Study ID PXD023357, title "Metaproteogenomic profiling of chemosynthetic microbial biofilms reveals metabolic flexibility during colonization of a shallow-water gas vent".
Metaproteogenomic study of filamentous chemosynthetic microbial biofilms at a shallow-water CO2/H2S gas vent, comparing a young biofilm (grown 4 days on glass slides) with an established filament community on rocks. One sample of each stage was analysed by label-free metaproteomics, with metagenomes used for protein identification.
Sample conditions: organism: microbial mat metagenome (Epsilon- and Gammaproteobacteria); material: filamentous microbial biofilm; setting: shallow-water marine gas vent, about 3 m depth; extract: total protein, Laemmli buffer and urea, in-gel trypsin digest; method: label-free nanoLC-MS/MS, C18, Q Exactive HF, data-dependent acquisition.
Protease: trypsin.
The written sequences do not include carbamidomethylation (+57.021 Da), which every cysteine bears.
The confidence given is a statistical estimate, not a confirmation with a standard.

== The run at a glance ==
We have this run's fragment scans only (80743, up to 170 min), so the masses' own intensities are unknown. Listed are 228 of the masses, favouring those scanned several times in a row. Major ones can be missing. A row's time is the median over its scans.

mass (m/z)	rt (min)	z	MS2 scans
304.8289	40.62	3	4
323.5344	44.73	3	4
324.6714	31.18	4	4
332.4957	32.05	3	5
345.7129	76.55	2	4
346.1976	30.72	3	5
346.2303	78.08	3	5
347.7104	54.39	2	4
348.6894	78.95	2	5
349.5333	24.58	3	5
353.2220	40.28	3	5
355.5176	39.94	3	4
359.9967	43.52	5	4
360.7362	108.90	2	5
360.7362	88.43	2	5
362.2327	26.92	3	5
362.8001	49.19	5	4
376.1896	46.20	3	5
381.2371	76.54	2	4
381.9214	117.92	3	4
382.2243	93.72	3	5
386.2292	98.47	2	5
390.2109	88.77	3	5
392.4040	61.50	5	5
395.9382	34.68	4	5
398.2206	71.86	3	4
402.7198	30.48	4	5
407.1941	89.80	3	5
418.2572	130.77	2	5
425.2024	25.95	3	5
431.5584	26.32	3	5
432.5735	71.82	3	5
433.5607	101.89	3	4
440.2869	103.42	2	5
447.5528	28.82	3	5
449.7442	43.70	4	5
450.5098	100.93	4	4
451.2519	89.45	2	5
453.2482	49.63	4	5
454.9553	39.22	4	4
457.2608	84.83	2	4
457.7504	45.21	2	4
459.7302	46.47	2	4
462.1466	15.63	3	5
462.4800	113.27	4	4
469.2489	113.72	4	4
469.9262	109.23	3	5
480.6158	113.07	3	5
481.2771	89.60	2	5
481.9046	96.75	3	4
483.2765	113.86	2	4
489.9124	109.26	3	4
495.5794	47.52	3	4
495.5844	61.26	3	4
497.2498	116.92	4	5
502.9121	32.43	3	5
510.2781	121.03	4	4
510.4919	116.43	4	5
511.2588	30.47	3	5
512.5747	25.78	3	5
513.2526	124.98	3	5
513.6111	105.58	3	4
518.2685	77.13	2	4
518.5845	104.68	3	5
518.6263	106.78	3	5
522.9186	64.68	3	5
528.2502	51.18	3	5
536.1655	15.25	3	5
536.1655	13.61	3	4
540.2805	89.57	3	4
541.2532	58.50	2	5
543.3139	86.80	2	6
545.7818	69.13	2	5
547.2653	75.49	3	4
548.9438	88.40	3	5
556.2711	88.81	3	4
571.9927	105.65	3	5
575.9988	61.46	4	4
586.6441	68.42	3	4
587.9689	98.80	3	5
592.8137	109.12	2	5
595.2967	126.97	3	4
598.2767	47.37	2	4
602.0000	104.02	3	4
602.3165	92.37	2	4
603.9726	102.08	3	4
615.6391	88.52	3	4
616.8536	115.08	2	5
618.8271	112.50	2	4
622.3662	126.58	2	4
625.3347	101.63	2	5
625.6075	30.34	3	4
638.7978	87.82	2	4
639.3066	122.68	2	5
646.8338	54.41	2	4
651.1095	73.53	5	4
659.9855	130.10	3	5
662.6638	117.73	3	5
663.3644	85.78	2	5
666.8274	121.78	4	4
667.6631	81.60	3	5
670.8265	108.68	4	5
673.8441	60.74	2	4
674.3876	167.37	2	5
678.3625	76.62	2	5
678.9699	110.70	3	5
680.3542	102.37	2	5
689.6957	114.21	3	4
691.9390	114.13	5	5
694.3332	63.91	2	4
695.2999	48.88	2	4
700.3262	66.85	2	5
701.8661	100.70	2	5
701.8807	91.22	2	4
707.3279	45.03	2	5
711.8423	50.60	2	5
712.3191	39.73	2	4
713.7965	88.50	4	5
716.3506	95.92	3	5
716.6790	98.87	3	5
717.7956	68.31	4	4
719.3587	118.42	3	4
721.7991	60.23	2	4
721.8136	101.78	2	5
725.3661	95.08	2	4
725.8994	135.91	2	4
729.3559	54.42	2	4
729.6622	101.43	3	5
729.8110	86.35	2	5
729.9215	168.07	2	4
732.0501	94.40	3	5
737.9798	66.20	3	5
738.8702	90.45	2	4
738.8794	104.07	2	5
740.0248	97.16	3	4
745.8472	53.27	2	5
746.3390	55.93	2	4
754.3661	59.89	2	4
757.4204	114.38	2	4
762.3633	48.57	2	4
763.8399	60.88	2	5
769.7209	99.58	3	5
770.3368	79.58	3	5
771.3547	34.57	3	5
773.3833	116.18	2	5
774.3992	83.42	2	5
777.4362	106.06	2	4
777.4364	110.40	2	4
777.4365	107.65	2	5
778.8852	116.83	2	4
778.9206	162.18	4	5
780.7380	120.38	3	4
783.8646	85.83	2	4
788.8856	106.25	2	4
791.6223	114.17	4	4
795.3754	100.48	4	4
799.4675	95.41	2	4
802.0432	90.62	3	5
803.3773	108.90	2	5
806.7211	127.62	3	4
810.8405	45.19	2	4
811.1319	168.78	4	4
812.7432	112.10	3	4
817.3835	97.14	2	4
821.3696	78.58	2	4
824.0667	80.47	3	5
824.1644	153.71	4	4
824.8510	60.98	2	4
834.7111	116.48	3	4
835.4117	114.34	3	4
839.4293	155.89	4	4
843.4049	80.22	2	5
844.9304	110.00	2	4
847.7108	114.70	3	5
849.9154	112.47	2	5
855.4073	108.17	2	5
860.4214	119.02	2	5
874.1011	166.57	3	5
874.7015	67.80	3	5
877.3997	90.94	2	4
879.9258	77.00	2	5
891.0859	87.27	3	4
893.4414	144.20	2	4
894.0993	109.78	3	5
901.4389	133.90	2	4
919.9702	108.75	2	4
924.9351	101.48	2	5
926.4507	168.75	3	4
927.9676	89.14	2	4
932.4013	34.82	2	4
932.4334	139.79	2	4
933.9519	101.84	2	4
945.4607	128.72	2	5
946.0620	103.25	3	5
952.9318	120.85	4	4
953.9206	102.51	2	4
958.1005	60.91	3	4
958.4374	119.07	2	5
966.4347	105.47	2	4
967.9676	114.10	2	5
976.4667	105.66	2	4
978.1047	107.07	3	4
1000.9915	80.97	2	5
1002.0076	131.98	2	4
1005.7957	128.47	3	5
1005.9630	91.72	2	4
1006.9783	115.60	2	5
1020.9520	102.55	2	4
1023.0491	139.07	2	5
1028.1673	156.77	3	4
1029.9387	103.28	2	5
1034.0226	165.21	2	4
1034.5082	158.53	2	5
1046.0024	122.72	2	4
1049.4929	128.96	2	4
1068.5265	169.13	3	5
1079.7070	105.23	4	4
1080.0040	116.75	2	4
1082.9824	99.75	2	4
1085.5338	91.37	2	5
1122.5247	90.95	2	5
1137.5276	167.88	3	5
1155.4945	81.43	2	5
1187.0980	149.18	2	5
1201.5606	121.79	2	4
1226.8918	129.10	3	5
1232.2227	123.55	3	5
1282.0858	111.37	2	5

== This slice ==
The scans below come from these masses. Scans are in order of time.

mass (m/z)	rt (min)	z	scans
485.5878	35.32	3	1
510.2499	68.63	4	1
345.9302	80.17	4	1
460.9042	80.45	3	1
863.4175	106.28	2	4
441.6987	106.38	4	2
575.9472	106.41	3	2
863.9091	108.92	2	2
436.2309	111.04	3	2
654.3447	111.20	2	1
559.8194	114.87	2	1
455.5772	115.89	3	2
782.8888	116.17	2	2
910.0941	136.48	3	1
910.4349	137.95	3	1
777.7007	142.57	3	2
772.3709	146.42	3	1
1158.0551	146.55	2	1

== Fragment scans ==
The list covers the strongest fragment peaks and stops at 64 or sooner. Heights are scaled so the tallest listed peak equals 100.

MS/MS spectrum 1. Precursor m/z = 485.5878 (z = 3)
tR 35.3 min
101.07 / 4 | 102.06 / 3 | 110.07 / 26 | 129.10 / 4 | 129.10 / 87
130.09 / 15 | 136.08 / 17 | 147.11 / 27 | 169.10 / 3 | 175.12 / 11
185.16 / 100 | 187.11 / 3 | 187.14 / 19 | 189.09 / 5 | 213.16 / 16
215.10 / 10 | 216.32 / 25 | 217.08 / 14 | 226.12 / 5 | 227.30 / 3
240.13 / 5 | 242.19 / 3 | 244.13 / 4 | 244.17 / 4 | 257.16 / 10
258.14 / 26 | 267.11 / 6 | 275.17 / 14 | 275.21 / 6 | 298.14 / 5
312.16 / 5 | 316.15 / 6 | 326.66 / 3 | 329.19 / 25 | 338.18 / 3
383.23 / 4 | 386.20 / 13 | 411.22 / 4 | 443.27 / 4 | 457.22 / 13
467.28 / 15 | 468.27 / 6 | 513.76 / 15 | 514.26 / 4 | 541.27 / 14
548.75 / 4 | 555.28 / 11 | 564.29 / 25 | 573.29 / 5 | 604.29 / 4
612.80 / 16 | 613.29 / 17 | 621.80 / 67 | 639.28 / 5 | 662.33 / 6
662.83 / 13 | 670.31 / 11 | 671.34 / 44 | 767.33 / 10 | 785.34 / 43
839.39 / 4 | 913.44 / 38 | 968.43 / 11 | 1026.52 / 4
Interpretation: IVDTIKDEHT[+27.9949]QK (90%)
Assigned peaks:
y1: 147.11
y2: 275.17
y4: 541.27
y5: 670.31
y6: 785.34
y7: 913.44
y7 2+: 457.22
y8: 1026.52
y8 2+: 513.76
y9 2+: 564.29
y10 2+: 621.80
y11 2+: 671.34
b2: 213.16
y1-H2O: 129.10
y1-NH3: 130.09
y2-H2O: 257.16
y2-NH3: 258.14
y3-H2O: 386.20
y5-H2O 2+: 326.66
y6-H2O: 767.33
y9-H2O 2+: 555.28
y10-H2O 2+: 612.80
y10-NH3 2+: 613.29
y11-H2O 2+: 662.33
y11-NH3 2+: 662.83
b4-H2O: 411.22
a2: 185.16
int. VD-CO: 187.11
int. DT-CO: 189.09
int. VD: 215.10
int. DT: 217.08
int. IK: 242.19
int. KD: 244.13
int. EH: 267.11
int. VDT-H2O: 298.14
int. VDT: 316.15
imm(Q): 101.07
imm(E): 102.06
imm(H): 110.07

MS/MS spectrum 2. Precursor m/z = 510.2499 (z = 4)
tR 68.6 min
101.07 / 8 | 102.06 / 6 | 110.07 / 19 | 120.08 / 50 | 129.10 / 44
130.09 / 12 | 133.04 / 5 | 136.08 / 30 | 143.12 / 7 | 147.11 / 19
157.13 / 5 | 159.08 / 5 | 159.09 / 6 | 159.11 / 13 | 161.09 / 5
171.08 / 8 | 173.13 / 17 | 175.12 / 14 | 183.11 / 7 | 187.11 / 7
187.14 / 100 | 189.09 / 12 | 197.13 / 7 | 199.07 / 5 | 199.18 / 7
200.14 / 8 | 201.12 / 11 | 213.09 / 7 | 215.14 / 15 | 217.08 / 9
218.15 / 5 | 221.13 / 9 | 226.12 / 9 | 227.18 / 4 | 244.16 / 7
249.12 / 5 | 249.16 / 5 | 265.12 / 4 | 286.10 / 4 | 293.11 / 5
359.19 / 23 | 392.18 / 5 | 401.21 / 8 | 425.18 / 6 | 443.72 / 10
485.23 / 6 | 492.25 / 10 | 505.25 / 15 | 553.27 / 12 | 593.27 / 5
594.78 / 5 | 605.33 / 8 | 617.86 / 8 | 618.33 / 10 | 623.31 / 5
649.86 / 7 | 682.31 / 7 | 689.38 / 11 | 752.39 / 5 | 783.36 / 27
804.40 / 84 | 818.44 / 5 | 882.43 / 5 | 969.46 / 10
Interpretation: AKEYIFTSESVTEGHPDK (99%)
Assigned peaks:
y1: 147.11
y3: 359.19
y5: 553.27
y6: 682.31
y7: 783.36
y7 2+: 392.18
y8: 882.43
y9: 969.46
y9 2+: 485.23
y11 2+: 593.27
b2: 200.14
b4: 492.25
b5: 605.33
b6: 752.39
y1-H2O: 129.10
y1-NH3: 130.09
b2-NH3: 183.11
int. TEGH: 425.18
imm(E): 102.06
imm(H): 110.07
imm(F): 120.08
imm(Y): 136.08

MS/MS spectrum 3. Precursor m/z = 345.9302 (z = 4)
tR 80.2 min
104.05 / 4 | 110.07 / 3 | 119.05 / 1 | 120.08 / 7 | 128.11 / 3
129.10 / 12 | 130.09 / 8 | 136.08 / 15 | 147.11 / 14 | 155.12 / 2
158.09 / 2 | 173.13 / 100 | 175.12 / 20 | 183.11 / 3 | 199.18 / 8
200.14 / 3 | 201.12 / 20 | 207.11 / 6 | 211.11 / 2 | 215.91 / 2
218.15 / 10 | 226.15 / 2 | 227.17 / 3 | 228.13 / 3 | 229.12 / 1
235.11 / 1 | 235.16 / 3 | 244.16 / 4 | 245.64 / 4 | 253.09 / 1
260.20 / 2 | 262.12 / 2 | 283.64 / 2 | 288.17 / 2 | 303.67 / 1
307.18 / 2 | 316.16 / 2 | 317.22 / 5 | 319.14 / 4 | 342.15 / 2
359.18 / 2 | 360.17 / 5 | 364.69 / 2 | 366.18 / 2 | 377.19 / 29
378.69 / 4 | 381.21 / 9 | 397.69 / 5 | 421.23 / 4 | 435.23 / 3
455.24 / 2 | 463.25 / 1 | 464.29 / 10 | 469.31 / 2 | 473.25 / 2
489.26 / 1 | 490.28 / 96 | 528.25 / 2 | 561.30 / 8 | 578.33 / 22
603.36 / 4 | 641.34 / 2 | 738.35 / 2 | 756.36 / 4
Interpretation: LDHKFDLMYAK (55%) or IDHKFDLMYAK (45%)
Assigned peaks under the best match:
y1: 147.11
y2: 218.15
y3: 381.21
b2: 229.12
b3: 366.18
b5: 641.34
b6: 756.36
b6 2+: 378.69
b7 2+: 435.23
y1-H2O: 129.10
y1-NH3: 130.09
y2-H2O: 200.14
b2-H2O: 211.11
b6-H2O: 738.35
a2: 201.12
int. DHKF: 528.25
imm(M): 104.05
imm(H): 110.07
imm(F): 120.08
imm(Y): 136.08

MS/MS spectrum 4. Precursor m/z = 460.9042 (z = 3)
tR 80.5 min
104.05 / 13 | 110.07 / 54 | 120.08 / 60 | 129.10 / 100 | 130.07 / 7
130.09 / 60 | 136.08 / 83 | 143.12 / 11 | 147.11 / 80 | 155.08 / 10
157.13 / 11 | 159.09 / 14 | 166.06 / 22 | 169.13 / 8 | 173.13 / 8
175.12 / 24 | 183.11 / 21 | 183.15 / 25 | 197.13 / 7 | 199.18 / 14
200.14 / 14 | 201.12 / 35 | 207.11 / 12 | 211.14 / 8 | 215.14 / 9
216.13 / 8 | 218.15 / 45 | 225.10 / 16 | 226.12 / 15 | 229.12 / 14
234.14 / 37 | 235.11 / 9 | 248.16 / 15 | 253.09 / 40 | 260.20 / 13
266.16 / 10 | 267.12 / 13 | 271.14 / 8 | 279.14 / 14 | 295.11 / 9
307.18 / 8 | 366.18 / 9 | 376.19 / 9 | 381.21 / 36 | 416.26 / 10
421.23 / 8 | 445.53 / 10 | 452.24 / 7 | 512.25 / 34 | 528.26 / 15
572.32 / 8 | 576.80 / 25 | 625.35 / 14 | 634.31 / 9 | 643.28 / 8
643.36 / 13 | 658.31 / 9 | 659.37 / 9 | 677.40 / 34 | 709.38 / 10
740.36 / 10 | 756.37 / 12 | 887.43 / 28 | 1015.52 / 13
Interpretation: LDHKFDLMYAK (55%) or IDHKFDLMYAK (45%)
Assigned peaks under the best match:
y1: 147.11
y2: 218.15
y3: 381.21
y4: 512.25
y6: 740.36
y7: 887.43
y8: 1015.52
y9 2+: 576.80
y10 2+: 634.31
b2: 229.12
b3: 366.18
b6: 756.37
y1-H2O: 129.10
y1-NH3: 130.09
y2-H2O: 200.14
a2: 201.12
int. YA-CO: 207.11
int. DH-CO: 225.10
int. YA: 235.11
int. DH: 253.09
int. HK: 266.16
int. MY-CO: 267.12
int. MY: 295.11
int. FDL: 376.19
int. DHKF: 528.26
imm(M): 104.05
imm(H): 110.07
imm(F): 120.08
imm(Y): 136.08

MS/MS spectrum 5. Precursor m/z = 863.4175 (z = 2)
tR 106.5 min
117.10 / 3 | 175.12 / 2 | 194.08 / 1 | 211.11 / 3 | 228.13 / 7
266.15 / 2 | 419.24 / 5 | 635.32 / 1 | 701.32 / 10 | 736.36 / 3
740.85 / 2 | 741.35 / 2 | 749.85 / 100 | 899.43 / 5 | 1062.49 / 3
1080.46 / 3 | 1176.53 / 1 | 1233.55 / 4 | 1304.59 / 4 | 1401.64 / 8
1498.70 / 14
Interpretation: VQPPAGNYYTTDMLR (99%)
Assigned peaks:
y1: 175.12
y3: 419.24
y5: 635.32
y6: 736.36
y7: 899.43
y8: 1062.49
y9: 1176.53
y10: 1233.55
y11: 1304.59
y12: 1401.64
y12 2+: 701.32
y13: 1498.70
y13 2+: 749.85
b2: 228.13
y13-H2O 2+: 740.85
y13-NH3 2+: 741.35
b2-NH3: 211.11
int. PPA: 266.15

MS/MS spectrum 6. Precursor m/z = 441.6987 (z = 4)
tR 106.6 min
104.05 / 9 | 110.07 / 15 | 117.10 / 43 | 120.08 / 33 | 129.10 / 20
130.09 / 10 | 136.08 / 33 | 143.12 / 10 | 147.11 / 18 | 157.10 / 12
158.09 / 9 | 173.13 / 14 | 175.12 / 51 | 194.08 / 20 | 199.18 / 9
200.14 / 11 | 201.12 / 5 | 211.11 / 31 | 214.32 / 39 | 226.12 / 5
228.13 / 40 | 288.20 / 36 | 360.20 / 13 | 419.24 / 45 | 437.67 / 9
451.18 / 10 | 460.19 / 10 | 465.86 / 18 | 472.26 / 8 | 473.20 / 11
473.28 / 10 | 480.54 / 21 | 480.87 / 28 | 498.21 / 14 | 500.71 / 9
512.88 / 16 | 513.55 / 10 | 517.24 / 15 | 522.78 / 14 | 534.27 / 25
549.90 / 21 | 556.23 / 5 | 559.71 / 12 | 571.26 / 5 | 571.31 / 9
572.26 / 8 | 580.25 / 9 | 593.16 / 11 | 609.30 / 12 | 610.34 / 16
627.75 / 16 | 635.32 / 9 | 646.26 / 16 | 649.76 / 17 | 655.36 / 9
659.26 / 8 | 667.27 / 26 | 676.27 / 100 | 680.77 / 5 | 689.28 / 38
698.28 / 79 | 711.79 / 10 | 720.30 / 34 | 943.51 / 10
Interpretation: unidentified

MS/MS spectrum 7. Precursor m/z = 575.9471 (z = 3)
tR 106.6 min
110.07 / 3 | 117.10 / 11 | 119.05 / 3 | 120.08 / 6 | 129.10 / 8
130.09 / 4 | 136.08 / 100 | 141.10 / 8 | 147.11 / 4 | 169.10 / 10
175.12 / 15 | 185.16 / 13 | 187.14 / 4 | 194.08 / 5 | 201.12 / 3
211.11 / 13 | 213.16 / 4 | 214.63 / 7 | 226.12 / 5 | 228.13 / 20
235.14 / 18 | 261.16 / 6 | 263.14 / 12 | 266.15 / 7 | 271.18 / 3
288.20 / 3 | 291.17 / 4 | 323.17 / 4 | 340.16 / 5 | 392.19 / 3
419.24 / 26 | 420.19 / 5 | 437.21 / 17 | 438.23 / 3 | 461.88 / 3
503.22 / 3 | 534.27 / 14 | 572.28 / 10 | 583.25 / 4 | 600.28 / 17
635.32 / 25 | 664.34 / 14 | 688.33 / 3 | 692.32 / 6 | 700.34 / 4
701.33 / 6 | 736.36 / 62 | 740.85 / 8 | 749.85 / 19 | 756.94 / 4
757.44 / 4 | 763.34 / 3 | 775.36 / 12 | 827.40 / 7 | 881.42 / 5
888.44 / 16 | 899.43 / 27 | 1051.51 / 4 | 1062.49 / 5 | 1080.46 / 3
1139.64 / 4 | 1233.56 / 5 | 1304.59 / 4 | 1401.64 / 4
Same neutral mass as scan 5, at another charge and at about the same time. The peaks in common include that scan's y6, y7, y8, y10, y11, y12, y12 2+ and y13 2+.
Interpretation: VQPPAGNYYTTDMLR (99%)
Assigned peaks:
y1: 175.12
y2: 288.20
y3: 419.24
y4: 534.27
y5: 635.32
y6: 736.36
y7: 899.43
y8: 1062.49
y10: 1233.56
y11: 1304.59
y12: 1401.64
y12 2+: 701.33
y13 2+: 749.85
b2: 228.13
b7: 664.34
b8: 827.40
y2-NH3: 271.18
y7-H2O: 881.42
y12-H2O 2+: 692.32
y13-H2O 2+: 740.85
b2-NH3: 211.11
int. PA-CO: 141.10
int. PA: 169.10
int. QP: 226.12
int. PPA: 266.15
int. QPP: 323.17
int. PAGN: 340.16
int. PPAGN: 437.21
int. PAGNY: 503.22
int. PPAGNY: 600.28
imm(Y): 136.08

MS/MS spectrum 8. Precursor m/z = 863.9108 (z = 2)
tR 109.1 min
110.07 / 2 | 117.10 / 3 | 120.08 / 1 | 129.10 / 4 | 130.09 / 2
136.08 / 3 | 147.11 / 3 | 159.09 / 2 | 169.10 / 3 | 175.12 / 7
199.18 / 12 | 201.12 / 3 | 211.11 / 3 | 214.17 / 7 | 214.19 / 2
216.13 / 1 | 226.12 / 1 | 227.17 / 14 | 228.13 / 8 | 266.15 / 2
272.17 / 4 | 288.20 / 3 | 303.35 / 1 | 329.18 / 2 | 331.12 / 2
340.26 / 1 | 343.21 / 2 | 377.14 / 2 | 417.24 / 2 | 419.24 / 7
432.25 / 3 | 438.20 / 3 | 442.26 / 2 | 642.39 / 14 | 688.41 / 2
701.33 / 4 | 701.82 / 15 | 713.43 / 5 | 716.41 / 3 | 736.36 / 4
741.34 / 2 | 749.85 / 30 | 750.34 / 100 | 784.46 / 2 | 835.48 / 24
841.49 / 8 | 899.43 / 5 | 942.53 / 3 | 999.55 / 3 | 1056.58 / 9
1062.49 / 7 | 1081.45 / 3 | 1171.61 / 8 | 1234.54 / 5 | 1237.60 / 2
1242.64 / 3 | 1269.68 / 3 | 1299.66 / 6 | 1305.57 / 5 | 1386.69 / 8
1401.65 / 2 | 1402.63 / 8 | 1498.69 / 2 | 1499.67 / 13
Against scan 5, this peptide measures about 0.99 Da heavier. The peaks in common include that scan's b2, y1, y3, y6, y7 and y8. Moved by the same mass, divided by the ion's charge: scan 5's y10 to 1234.54, y11 to 1305.57, y12 to 1402.63, y12 2+ to 701.82, y13 to 1499.67.
Interpretation: VQPPAGN[+0.9840]YYTTDMLR (98%)
Assigned peaks:
y1: 175.12
y2: 288.20
y3: 419.24
y6: 736.36
y7: 899.43
y8: 1062.49
y10: 1234.54
y11: 1305.57
y12: 1402.63
y12 2+: 701.82
y13: 1499.67
y13 2+: 750.34
b2: 228.13
y13-H2O 2+: 741.34
b2-NH3: 211.11
int. PA: 169.10
int. QP: 226.12
int. PPA: 266.15
int. PPAGN[+0.9840]: 438.20
imm(Y): 136.08

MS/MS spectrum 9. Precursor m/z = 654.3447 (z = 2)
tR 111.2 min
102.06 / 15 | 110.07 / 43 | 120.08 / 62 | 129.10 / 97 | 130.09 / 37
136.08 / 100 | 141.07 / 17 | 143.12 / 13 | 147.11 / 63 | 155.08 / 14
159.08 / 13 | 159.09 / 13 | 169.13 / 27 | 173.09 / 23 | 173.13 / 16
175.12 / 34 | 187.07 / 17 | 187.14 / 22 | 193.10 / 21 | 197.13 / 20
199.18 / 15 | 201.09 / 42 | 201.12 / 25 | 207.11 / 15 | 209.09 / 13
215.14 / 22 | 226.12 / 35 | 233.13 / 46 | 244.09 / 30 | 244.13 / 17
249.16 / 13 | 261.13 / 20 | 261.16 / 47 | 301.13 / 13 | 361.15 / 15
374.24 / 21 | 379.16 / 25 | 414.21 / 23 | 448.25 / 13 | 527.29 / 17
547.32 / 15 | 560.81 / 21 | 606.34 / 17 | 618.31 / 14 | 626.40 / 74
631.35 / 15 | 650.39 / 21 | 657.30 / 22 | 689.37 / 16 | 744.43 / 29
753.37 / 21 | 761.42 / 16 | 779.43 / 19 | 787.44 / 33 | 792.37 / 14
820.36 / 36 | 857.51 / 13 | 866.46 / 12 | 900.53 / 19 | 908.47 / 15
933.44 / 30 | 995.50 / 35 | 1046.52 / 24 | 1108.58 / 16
Interpretation: ADGYLHYILNK isolated at M+1 (99%)
Assigned peaks:
y1: 147.11
y2: 261.16
y3: 374.24
y5: 650.39
y6: 787.44
y7: 900.53
y9 2+: 560.81
b2: 187.07
b3: 244.09
b6: 657.30
b7: 820.36
b8: 933.44
y1-H2O: 129.10
y1-NH3: 130.09
y2-NH3: 244.13
a2: 159.08
a7: 792.37
int. YLH: 414.21
int. LHYI: 527.29
imm(H): 110.07
imm(Y): 136.08

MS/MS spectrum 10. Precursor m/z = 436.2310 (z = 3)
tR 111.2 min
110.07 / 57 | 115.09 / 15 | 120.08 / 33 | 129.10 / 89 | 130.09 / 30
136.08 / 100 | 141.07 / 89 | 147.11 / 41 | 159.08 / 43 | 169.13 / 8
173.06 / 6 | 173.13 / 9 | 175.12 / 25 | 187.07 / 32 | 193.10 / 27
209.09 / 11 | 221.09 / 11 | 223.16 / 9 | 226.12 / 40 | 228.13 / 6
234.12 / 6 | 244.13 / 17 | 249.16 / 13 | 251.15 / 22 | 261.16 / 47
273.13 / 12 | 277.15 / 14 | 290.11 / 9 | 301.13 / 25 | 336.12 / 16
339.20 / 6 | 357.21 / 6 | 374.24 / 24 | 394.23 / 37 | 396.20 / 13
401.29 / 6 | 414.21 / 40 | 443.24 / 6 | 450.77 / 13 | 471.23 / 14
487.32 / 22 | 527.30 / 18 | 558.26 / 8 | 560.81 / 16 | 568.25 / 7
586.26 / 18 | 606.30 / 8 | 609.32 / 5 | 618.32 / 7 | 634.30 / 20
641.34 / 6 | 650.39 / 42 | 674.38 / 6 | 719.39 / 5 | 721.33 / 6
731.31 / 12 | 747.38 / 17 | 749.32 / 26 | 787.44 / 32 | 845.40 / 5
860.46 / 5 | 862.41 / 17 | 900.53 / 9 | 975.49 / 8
Interpretation: ADGYLHYILNK (99%)
Assigned peaks:
y1: 147.11
y2: 261.16
y3: 374.24
y4: 487.32
y5: 650.39
y6: 787.44
y6 2+: 394.23
y7: 900.53
y7 2+: 450.77
y9 2+: 560.81
y10 2+: 618.32
b2: 187.07
y1-H2O: 129.10
y1-NH3: 130.09
y2-NH3: 244.13
y3-NH3: 357.21
y10-H2O 2+: 609.32
a2: 159.08
int. DG: 173.06
int. GY-CO: 193.10
int. GY: 221.09
int. LH-CO: 223.16
int. LN: 228.13
int. YL-CO: 249.16
int. LH: 251.15
int. HY-CO: 273.13
int. YL: 277.15
int. HY: 301.13
int. DGY: 336.12
int. YLH: 414.21
int. GYLH: 471.23
int. LHYI: 527.30
imm(H): 110.07
imm(Y): 136.08

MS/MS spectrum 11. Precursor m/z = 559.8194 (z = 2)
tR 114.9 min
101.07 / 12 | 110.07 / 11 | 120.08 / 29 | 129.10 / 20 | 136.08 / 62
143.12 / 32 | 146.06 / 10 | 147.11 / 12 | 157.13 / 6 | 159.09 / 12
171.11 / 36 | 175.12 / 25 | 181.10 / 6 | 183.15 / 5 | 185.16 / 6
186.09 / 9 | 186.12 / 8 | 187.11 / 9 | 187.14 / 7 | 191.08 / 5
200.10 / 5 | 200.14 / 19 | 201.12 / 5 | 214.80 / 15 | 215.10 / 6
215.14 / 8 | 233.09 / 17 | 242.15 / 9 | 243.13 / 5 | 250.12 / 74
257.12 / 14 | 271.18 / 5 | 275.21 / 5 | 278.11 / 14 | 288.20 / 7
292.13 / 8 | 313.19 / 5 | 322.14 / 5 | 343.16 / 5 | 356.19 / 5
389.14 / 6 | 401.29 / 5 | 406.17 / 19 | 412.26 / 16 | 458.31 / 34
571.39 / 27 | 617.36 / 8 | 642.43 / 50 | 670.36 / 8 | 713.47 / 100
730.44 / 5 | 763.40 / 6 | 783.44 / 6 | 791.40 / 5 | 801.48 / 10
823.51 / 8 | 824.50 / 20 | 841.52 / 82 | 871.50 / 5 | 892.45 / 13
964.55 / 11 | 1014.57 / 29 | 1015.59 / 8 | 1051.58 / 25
Interpretation: NYQAALGILR (99%)
Assigned peaks:
y1: 175.12
y2: 288.20
y3: 401.29
y4: 458.31
y5: 571.39
y6: 642.43
y7: 713.47
y8: 841.52
b2: 278.11
b3: 406.17
y2-NH3: 271.18
y8-NH3: 824.50
b3-NH3: 389.14
a2: 250.12
int. LG-CO: 143.12
int. LG: 171.11
int. QA: 200.10
int. ALG: 242.15
int. YQ: 292.13
int. AALG: 313.19
imm(Q): 101.07
imm(Y): 136.08

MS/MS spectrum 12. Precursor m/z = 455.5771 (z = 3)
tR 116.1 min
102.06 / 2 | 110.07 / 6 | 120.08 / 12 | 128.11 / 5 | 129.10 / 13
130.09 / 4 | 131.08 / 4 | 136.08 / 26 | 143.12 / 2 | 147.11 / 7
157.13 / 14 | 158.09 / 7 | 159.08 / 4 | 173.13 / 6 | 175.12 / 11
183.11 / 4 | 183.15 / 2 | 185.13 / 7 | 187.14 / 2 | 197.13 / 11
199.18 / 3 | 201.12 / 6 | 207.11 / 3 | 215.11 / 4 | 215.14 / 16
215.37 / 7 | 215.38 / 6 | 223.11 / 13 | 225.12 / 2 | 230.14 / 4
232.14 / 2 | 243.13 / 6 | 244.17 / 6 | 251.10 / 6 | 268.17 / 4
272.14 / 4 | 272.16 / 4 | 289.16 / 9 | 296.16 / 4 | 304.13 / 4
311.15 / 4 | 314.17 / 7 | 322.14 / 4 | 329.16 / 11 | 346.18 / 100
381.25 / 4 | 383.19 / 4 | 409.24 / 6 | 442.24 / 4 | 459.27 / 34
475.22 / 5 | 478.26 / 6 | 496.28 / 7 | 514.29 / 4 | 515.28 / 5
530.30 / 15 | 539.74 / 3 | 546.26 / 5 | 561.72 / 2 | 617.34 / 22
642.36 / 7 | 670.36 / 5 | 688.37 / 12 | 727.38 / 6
Interpretation: ELALSYASAIGGGR (99%)
Assigned peaks:
y1: 175.12
y2: 232.14
y3: 289.16
y4: 346.18
y5: 459.27
y5 2+: 230.14
y6: 530.30
y7: 617.34
y8: 688.37
b2: 243.13
b3: 314.17
b5: 514.29
y1-NH3: 158.09
y2-NH3: 215.11
y3-NH3: 272.14
y4-NH3: 329.16
y5-NH3: 442.24
y8-H2O: 670.36
b2-H2O: 225.12
b3-H2O: 296.16
b4-H2O: 409.24
b5-H2O: 496.28
a1: 102.06
a2: 215.14
int. AS-CO: 131.08
int. LA-CO: 157.13
int. AS: 159.08
int. LS-CO: 173.13
int. LS-H2O: 183.11
int. LA: 185.13
int. LS: 201.12
int. SY-CO: 223.11
int. SY: 251.10
int. ALS: 272.16
int. SYA-H2O: 304.13
int. SYA: 322.14
imm(Y): 136.08

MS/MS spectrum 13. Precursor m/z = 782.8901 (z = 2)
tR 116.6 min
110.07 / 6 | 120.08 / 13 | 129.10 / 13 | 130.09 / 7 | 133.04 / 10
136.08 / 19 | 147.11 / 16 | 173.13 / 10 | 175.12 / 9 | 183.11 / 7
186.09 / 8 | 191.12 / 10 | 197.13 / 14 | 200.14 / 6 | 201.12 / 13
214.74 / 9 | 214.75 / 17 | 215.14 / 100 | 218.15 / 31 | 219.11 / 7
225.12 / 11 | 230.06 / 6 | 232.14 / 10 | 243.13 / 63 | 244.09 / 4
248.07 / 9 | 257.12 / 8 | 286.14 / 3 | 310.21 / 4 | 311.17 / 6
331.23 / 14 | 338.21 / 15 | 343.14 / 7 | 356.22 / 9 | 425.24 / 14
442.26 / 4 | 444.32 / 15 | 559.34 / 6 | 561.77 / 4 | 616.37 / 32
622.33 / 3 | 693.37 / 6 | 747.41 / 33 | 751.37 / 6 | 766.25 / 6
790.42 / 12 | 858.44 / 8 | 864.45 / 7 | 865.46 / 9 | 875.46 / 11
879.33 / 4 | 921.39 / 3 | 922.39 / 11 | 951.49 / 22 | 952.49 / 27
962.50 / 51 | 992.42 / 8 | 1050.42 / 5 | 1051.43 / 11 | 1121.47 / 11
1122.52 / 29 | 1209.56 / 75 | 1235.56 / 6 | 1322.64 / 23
Interpretation: E[+14.0157]VLSCSQMGDIIAK (90%)
Assigned peaks:
y1: 147.11
y2: 218.15
y3: 331.23
y4: 444.32
y5: 559.34
y6: 616.37
y7: 747.41
y8: 875.46
y9: 962.50
y10: 1122.52
y10 2+: 561.77
y11: 1209.56
y12: 1322.64
b2: 243.13
b3: 356.22
b10: 1121.47
y1-H2O: 129.10
y1-NH3: 130.09
y2-H2O: 200.14
y2-NH3: 201.12
y8-NH3: 858.44
b2-H2O: 225.12
b3-H2O: 338.21
b4-H2O: 425.24
a2: 215.14
int. SC-H2O: 230.06
int. SC: 248.07
int. GDI: 286.14
imm(C(cam)): 133.04

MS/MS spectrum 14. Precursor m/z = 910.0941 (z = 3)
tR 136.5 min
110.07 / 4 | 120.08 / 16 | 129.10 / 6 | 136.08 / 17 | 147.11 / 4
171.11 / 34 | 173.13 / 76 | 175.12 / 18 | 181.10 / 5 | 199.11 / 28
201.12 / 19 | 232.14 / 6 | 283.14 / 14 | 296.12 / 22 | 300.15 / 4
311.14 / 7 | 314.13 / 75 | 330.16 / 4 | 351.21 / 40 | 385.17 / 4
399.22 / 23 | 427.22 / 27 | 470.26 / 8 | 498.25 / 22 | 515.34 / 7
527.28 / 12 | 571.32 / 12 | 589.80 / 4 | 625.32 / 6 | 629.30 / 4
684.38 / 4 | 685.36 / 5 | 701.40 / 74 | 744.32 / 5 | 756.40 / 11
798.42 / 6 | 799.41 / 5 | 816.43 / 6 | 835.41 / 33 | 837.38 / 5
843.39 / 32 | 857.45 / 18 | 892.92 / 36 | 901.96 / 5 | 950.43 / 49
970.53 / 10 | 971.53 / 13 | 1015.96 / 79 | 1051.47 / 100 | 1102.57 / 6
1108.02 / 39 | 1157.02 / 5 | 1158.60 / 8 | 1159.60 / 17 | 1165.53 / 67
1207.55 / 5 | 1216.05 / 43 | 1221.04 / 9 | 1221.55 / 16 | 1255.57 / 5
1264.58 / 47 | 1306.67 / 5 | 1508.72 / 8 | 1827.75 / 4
Interpretation: SIPVDLAM[+15.9949]DDCFVAYAQN[+0.9840]GEALRR (90%)
Assigned peaks:
y1: 175.12
y4: 515.34
y6: 701.40
y6 2+: 351.21
y7: 816.43
y10 2+: 589.80
y11 2+: 625.32
y21 2+: 1216.05
y22 2+: 1264.58
y22 3+: 843.39
b2: 201.12
y6-NH3: 684.38
y7-H2O: 798.42
y7-NH3: 799.41
y22-H2O 2+: 1255.57
a2: 173.13
int. DLA: 300.15
int. VDLA: 399.22
imm(F): 120.08
imm(Y): 136.08

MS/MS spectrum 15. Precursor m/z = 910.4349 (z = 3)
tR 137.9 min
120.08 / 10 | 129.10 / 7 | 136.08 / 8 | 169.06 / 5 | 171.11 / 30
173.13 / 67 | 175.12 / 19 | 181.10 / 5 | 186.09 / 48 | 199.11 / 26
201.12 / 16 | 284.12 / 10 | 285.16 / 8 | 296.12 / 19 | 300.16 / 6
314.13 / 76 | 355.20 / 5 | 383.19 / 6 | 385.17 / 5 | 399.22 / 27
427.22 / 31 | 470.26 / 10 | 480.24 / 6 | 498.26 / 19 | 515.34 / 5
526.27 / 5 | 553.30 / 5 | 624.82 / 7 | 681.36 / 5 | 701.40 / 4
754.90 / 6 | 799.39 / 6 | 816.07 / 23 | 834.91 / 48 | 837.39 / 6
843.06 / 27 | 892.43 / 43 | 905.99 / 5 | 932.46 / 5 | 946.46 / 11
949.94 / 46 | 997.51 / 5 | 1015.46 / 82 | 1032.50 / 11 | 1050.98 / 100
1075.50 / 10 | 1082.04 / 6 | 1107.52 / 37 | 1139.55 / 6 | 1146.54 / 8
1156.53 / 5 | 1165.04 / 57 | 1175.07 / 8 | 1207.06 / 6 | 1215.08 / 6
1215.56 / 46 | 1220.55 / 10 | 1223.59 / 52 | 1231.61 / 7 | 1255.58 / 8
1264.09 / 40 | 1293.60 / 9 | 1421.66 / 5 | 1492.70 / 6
Interpretation: SIPVDLAM[+15.9949]DDCFVAYAQNGEALRR isolated at M+2 (90%)
Assigned peaks:
y1: 175.12
y4: 515.34
y6: 701.40
y11 2+: 624.82
y21 2+: 1215.56
y22 2+: 1264.09
y22 3+: 843.06
b2: 201.12
y7-H2O 2+: 399.22
y9-NH3: 997.51
y11-NH3: 1231.61
y21-NH3 2+: 1207.06
y22-NH3 2+: 1255.58
a2: 173.13
int. DLA: 300.16
imm(F): 120.08
imm(Y): 136.08

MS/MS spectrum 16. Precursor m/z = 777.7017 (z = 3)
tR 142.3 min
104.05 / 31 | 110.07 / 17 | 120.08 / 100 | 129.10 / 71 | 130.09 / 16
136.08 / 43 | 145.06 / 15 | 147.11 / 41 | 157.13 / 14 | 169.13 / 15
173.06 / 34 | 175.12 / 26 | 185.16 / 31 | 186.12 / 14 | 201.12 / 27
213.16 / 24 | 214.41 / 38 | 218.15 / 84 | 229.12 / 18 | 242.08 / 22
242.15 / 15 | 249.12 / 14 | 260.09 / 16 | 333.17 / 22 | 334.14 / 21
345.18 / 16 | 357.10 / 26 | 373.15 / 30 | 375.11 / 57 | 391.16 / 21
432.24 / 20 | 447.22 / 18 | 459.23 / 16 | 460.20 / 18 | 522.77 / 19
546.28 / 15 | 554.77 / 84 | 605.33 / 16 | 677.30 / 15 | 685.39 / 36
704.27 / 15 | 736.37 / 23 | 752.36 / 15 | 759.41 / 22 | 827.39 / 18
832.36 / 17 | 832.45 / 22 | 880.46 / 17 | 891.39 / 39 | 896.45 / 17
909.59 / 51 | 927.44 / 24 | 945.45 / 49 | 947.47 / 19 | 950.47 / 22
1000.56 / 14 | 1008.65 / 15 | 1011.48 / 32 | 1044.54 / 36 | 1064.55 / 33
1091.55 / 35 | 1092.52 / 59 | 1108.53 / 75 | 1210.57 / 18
Interpretation: DGSDITDKLFMPN[+0.9840]GFM[+15.9949]IVDAK (98%)
Assigned peaks:
y1: 147.11
y2: 218.15
y3: 333.17
y4: 432.24
y8: 896.45
y9: 1011.48
y10: 1108.53
y10 2+: 554.77
b2: 173.06
b3: 260.09
b4: 375.11
b7: 704.27
b8: 832.36
b9: 945.45
b10: 1092.52
y1-H2O: 129.10
y1-NH3: 130.09
y2-NH3: 201.12
y8-CH4SO: 832.45
y9-CH4SO: 947.47
y10-CH4SO: 1044.54
y10-CH4SO 2+: 522.77
b3-H2O: 242.08
b4-H2O: 357.10
b9-H2O: 927.44
a2: 145.06
int. IV-CO: 185.16
int. IV: 213.16
int. DI: 229.12
int. TDK: 345.18
int. PN[+0.9840]GFM[+15.9949]I: 677.30
imm(M): 104.05
imm(F): 120.08

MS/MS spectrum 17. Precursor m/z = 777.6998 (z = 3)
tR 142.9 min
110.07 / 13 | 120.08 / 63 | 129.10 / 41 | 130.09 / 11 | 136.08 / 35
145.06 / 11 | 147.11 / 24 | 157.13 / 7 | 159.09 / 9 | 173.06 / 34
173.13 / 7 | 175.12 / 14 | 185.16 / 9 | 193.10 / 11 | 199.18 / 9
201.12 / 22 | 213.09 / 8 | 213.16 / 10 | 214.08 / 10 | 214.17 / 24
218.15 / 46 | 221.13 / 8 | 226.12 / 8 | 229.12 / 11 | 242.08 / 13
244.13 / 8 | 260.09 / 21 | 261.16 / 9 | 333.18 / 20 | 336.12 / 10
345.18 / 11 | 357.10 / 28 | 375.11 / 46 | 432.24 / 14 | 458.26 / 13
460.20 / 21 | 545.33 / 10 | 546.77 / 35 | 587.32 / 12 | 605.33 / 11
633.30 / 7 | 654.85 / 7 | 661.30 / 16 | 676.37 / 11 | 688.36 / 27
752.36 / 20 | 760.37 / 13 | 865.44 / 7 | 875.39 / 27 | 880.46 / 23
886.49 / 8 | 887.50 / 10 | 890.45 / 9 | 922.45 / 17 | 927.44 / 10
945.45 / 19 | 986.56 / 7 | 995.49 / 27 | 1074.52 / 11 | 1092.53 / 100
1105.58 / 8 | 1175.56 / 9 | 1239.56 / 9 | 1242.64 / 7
Same precursor as scan 16. A modification may sit on another residue here, which would move the fragments between the two sites. Recurring here: that scan's b2, b3, b4, b9, y1, y2, y3 and y4.
Interpretation: DGSDITDKLFM[+15.9949]PN[+0.9840]GFMIVDAK (99%)
Assigned peaks:
y1: 147.11
y2: 218.15
y3: 333.18
y4: 432.24
y5: 545.33
y6: 676.37
y8: 880.46
y9: 995.49
y16 2+: 922.45
b2: 173.06
b3: 260.09
b4: 375.11
b9: 945.45
b11: 1239.56
y1-H2O: 129.10
y1-NH3: 130.09
y2-NH3: 201.12
y16-CH4SO 2+: 890.45
b3-H2O: 242.08
b4-H2O: 357.10
b9-H2O: 927.44
b11-CH4SO: 1175.56
a2: 145.06
int. IV-CO: 185.16
int. PN[+0.9840]: 213.09
int. IV: 213.16
int. DI: 229.12
int. DK: 244.13
int. TDK: 345.18
int. ITDK: 458.26
int. PN[+0.9840]GFMI: 661.30
imm(F): 120.08

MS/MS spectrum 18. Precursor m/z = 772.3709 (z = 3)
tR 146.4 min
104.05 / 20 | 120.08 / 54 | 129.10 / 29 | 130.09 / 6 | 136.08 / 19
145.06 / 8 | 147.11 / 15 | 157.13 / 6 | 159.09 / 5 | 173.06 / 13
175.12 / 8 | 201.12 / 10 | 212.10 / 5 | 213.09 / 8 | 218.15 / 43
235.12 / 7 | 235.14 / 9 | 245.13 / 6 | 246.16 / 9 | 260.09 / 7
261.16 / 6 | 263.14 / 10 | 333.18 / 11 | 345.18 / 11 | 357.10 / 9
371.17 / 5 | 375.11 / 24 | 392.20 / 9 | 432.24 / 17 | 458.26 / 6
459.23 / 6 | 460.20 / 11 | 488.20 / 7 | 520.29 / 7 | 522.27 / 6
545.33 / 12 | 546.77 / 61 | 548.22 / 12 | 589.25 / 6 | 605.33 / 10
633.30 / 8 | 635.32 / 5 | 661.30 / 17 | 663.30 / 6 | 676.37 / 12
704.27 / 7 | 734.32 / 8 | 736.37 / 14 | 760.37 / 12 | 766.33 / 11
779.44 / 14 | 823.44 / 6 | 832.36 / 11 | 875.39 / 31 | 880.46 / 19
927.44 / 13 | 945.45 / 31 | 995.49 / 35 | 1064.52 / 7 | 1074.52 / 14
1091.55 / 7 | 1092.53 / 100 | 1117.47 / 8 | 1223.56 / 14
Relative to scan 17, the neutral mass is about 15.99 Da lighter. Recurring here: that scan's y1, y2, y3, y4, y5, y6, y8 and y9. Moved by the same mass: scan 17's b11 to 1223.56.
Interpretation: DGSDITDKLFMPN[+0.9840]GFMIVDAK (90%)
Assigned peaks:
y1: 147.11
y2: 218.15
y3: 333.18
y4: 432.24
y5: 545.33
y6: 676.37
y7: 823.44
y8: 880.46
y9: 995.49
b2: 173.06
b3: 260.09
b4: 375.11
b5: 488.20
b6: 589.25
b7: 704.27
b8: 832.36
b9: 945.45
b11: 1223.56
y1-H2O: 129.10
y1-NH3: 130.09
y2-NH3: 201.12
b4-H2O: 357.10
b9-H2O: 927.44
a2: 145.06
a5: 460.20
int. PN[+0.9840]: 213.09
int. MI: 245.13
int. LF: 261.16
int. TDK: 345.18
int. LFM: 392.20
int. ITDK: 458.26
int. MIVD: 459.23
int. KLFM: 520.29
int. PN[+0.9840]GFM: 548.22
int. PN[+0.9840]GFMI: 661.30
imm(M): 104.05
imm(F): 120.08

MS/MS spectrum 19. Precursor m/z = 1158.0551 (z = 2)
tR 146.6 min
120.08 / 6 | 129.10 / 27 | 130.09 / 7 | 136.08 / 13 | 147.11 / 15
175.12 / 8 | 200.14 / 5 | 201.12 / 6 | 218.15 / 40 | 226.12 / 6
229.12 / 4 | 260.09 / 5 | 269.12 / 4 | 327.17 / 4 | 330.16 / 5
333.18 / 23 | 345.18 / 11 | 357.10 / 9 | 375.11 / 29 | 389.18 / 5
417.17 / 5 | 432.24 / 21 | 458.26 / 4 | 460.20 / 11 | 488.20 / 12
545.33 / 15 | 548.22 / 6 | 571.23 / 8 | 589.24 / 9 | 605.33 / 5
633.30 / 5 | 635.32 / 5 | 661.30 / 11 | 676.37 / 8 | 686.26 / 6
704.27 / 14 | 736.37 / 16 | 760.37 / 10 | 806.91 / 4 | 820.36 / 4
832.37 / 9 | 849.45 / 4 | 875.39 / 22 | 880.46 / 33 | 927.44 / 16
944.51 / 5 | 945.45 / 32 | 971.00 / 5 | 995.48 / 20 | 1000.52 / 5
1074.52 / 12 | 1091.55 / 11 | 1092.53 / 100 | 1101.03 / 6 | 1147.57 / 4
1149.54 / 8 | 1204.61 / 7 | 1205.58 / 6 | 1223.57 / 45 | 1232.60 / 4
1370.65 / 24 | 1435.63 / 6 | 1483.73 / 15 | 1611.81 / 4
The same neutral mass as scan 18, at another charge and at about the same time. The peaks in common include that scan's y1, y2, y3, y4, y5, y6, y8 and y9.
Interpretation: DGSDITDKLFMPN[+0.9840]GFMIVDAK (99%)
Assigned peaks:
y1: 147.11
y2: 218.15
y3: 333.18
y4: 432.24
y5: 545.33
y6: 676.37
y8: 880.46
y9: 995.48
y12: 1370.65
y13: 1483.73
y17 2+: 971.00
b3: 260.09
b4: 375.11
b5: 488.20
b6: 589.24
b7: 704.27
b8: 832.37
b9: 945.45
b11: 1223.57
b13: 1435.63
b15 2+: 820.36
y1-H2O: 129.10
y1-NH3: 130.09
y2-H2O: 200.14
y2-NH3: 201.12
y11-H2O: 1205.58
b4-H2O: 357.10
b6-H2O: 571.23
b7-H2O: 686.26
b9-H2O: 927.44
a5: 460.20
p-NH3 2+: 1149.54
int. DI: 229.12
int. TDK-H2O: 327.17
int. DIT: 330.16
int. TDK: 345.18
int. PN[+0.9840]GF: 417.17
int. ITDK: 458.26
int. PN[+0.9840]GFM: 548.22
int. PN[+0.9840]GFMI: 661.30
imm(F): 120.08

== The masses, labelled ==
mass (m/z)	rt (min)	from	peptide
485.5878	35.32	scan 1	IVDTIKDEHT[+27.9949]QK
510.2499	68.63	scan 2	AKEYIFTSESVTEGHPDK
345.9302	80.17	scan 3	LDHKFDLMYAK (I or L uncertain)
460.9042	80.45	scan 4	LDHKFDLMYAK (I or L uncertain)
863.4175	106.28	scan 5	VQPPAGNYYTTDMLR
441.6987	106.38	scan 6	unlabelled
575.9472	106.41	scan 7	VQPPAGNYYTTDMLR
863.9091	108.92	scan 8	VQPPAGN[+0.9840]YYTTDMLR
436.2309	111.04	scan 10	ADGYLHYILNK
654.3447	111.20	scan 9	ADGYLHYILNK isolated at M+1
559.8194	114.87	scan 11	NYQAALGILR
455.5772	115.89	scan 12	ELALSYASAIGGGR
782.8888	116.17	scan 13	E[+14.0157]VLSCSQMGDIIAK
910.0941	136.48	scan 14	SIPVDLAM[+15.9949]DDCFVAYAQN[+0.9840]GEALRR
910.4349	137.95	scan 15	SIPVDLAM[+15.9949]DDCFVAYAQNGEALRR isolated at M+2
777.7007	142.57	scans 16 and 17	DGSDITDKLFM[+15.9949]PN[+0.9840]GFMIVDAK
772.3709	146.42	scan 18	DGSDITDKLFMPN[+0.9840]GFMIVDAK
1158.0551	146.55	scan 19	DGSDITDKLFMPN[+0.9840]GFMIVDAK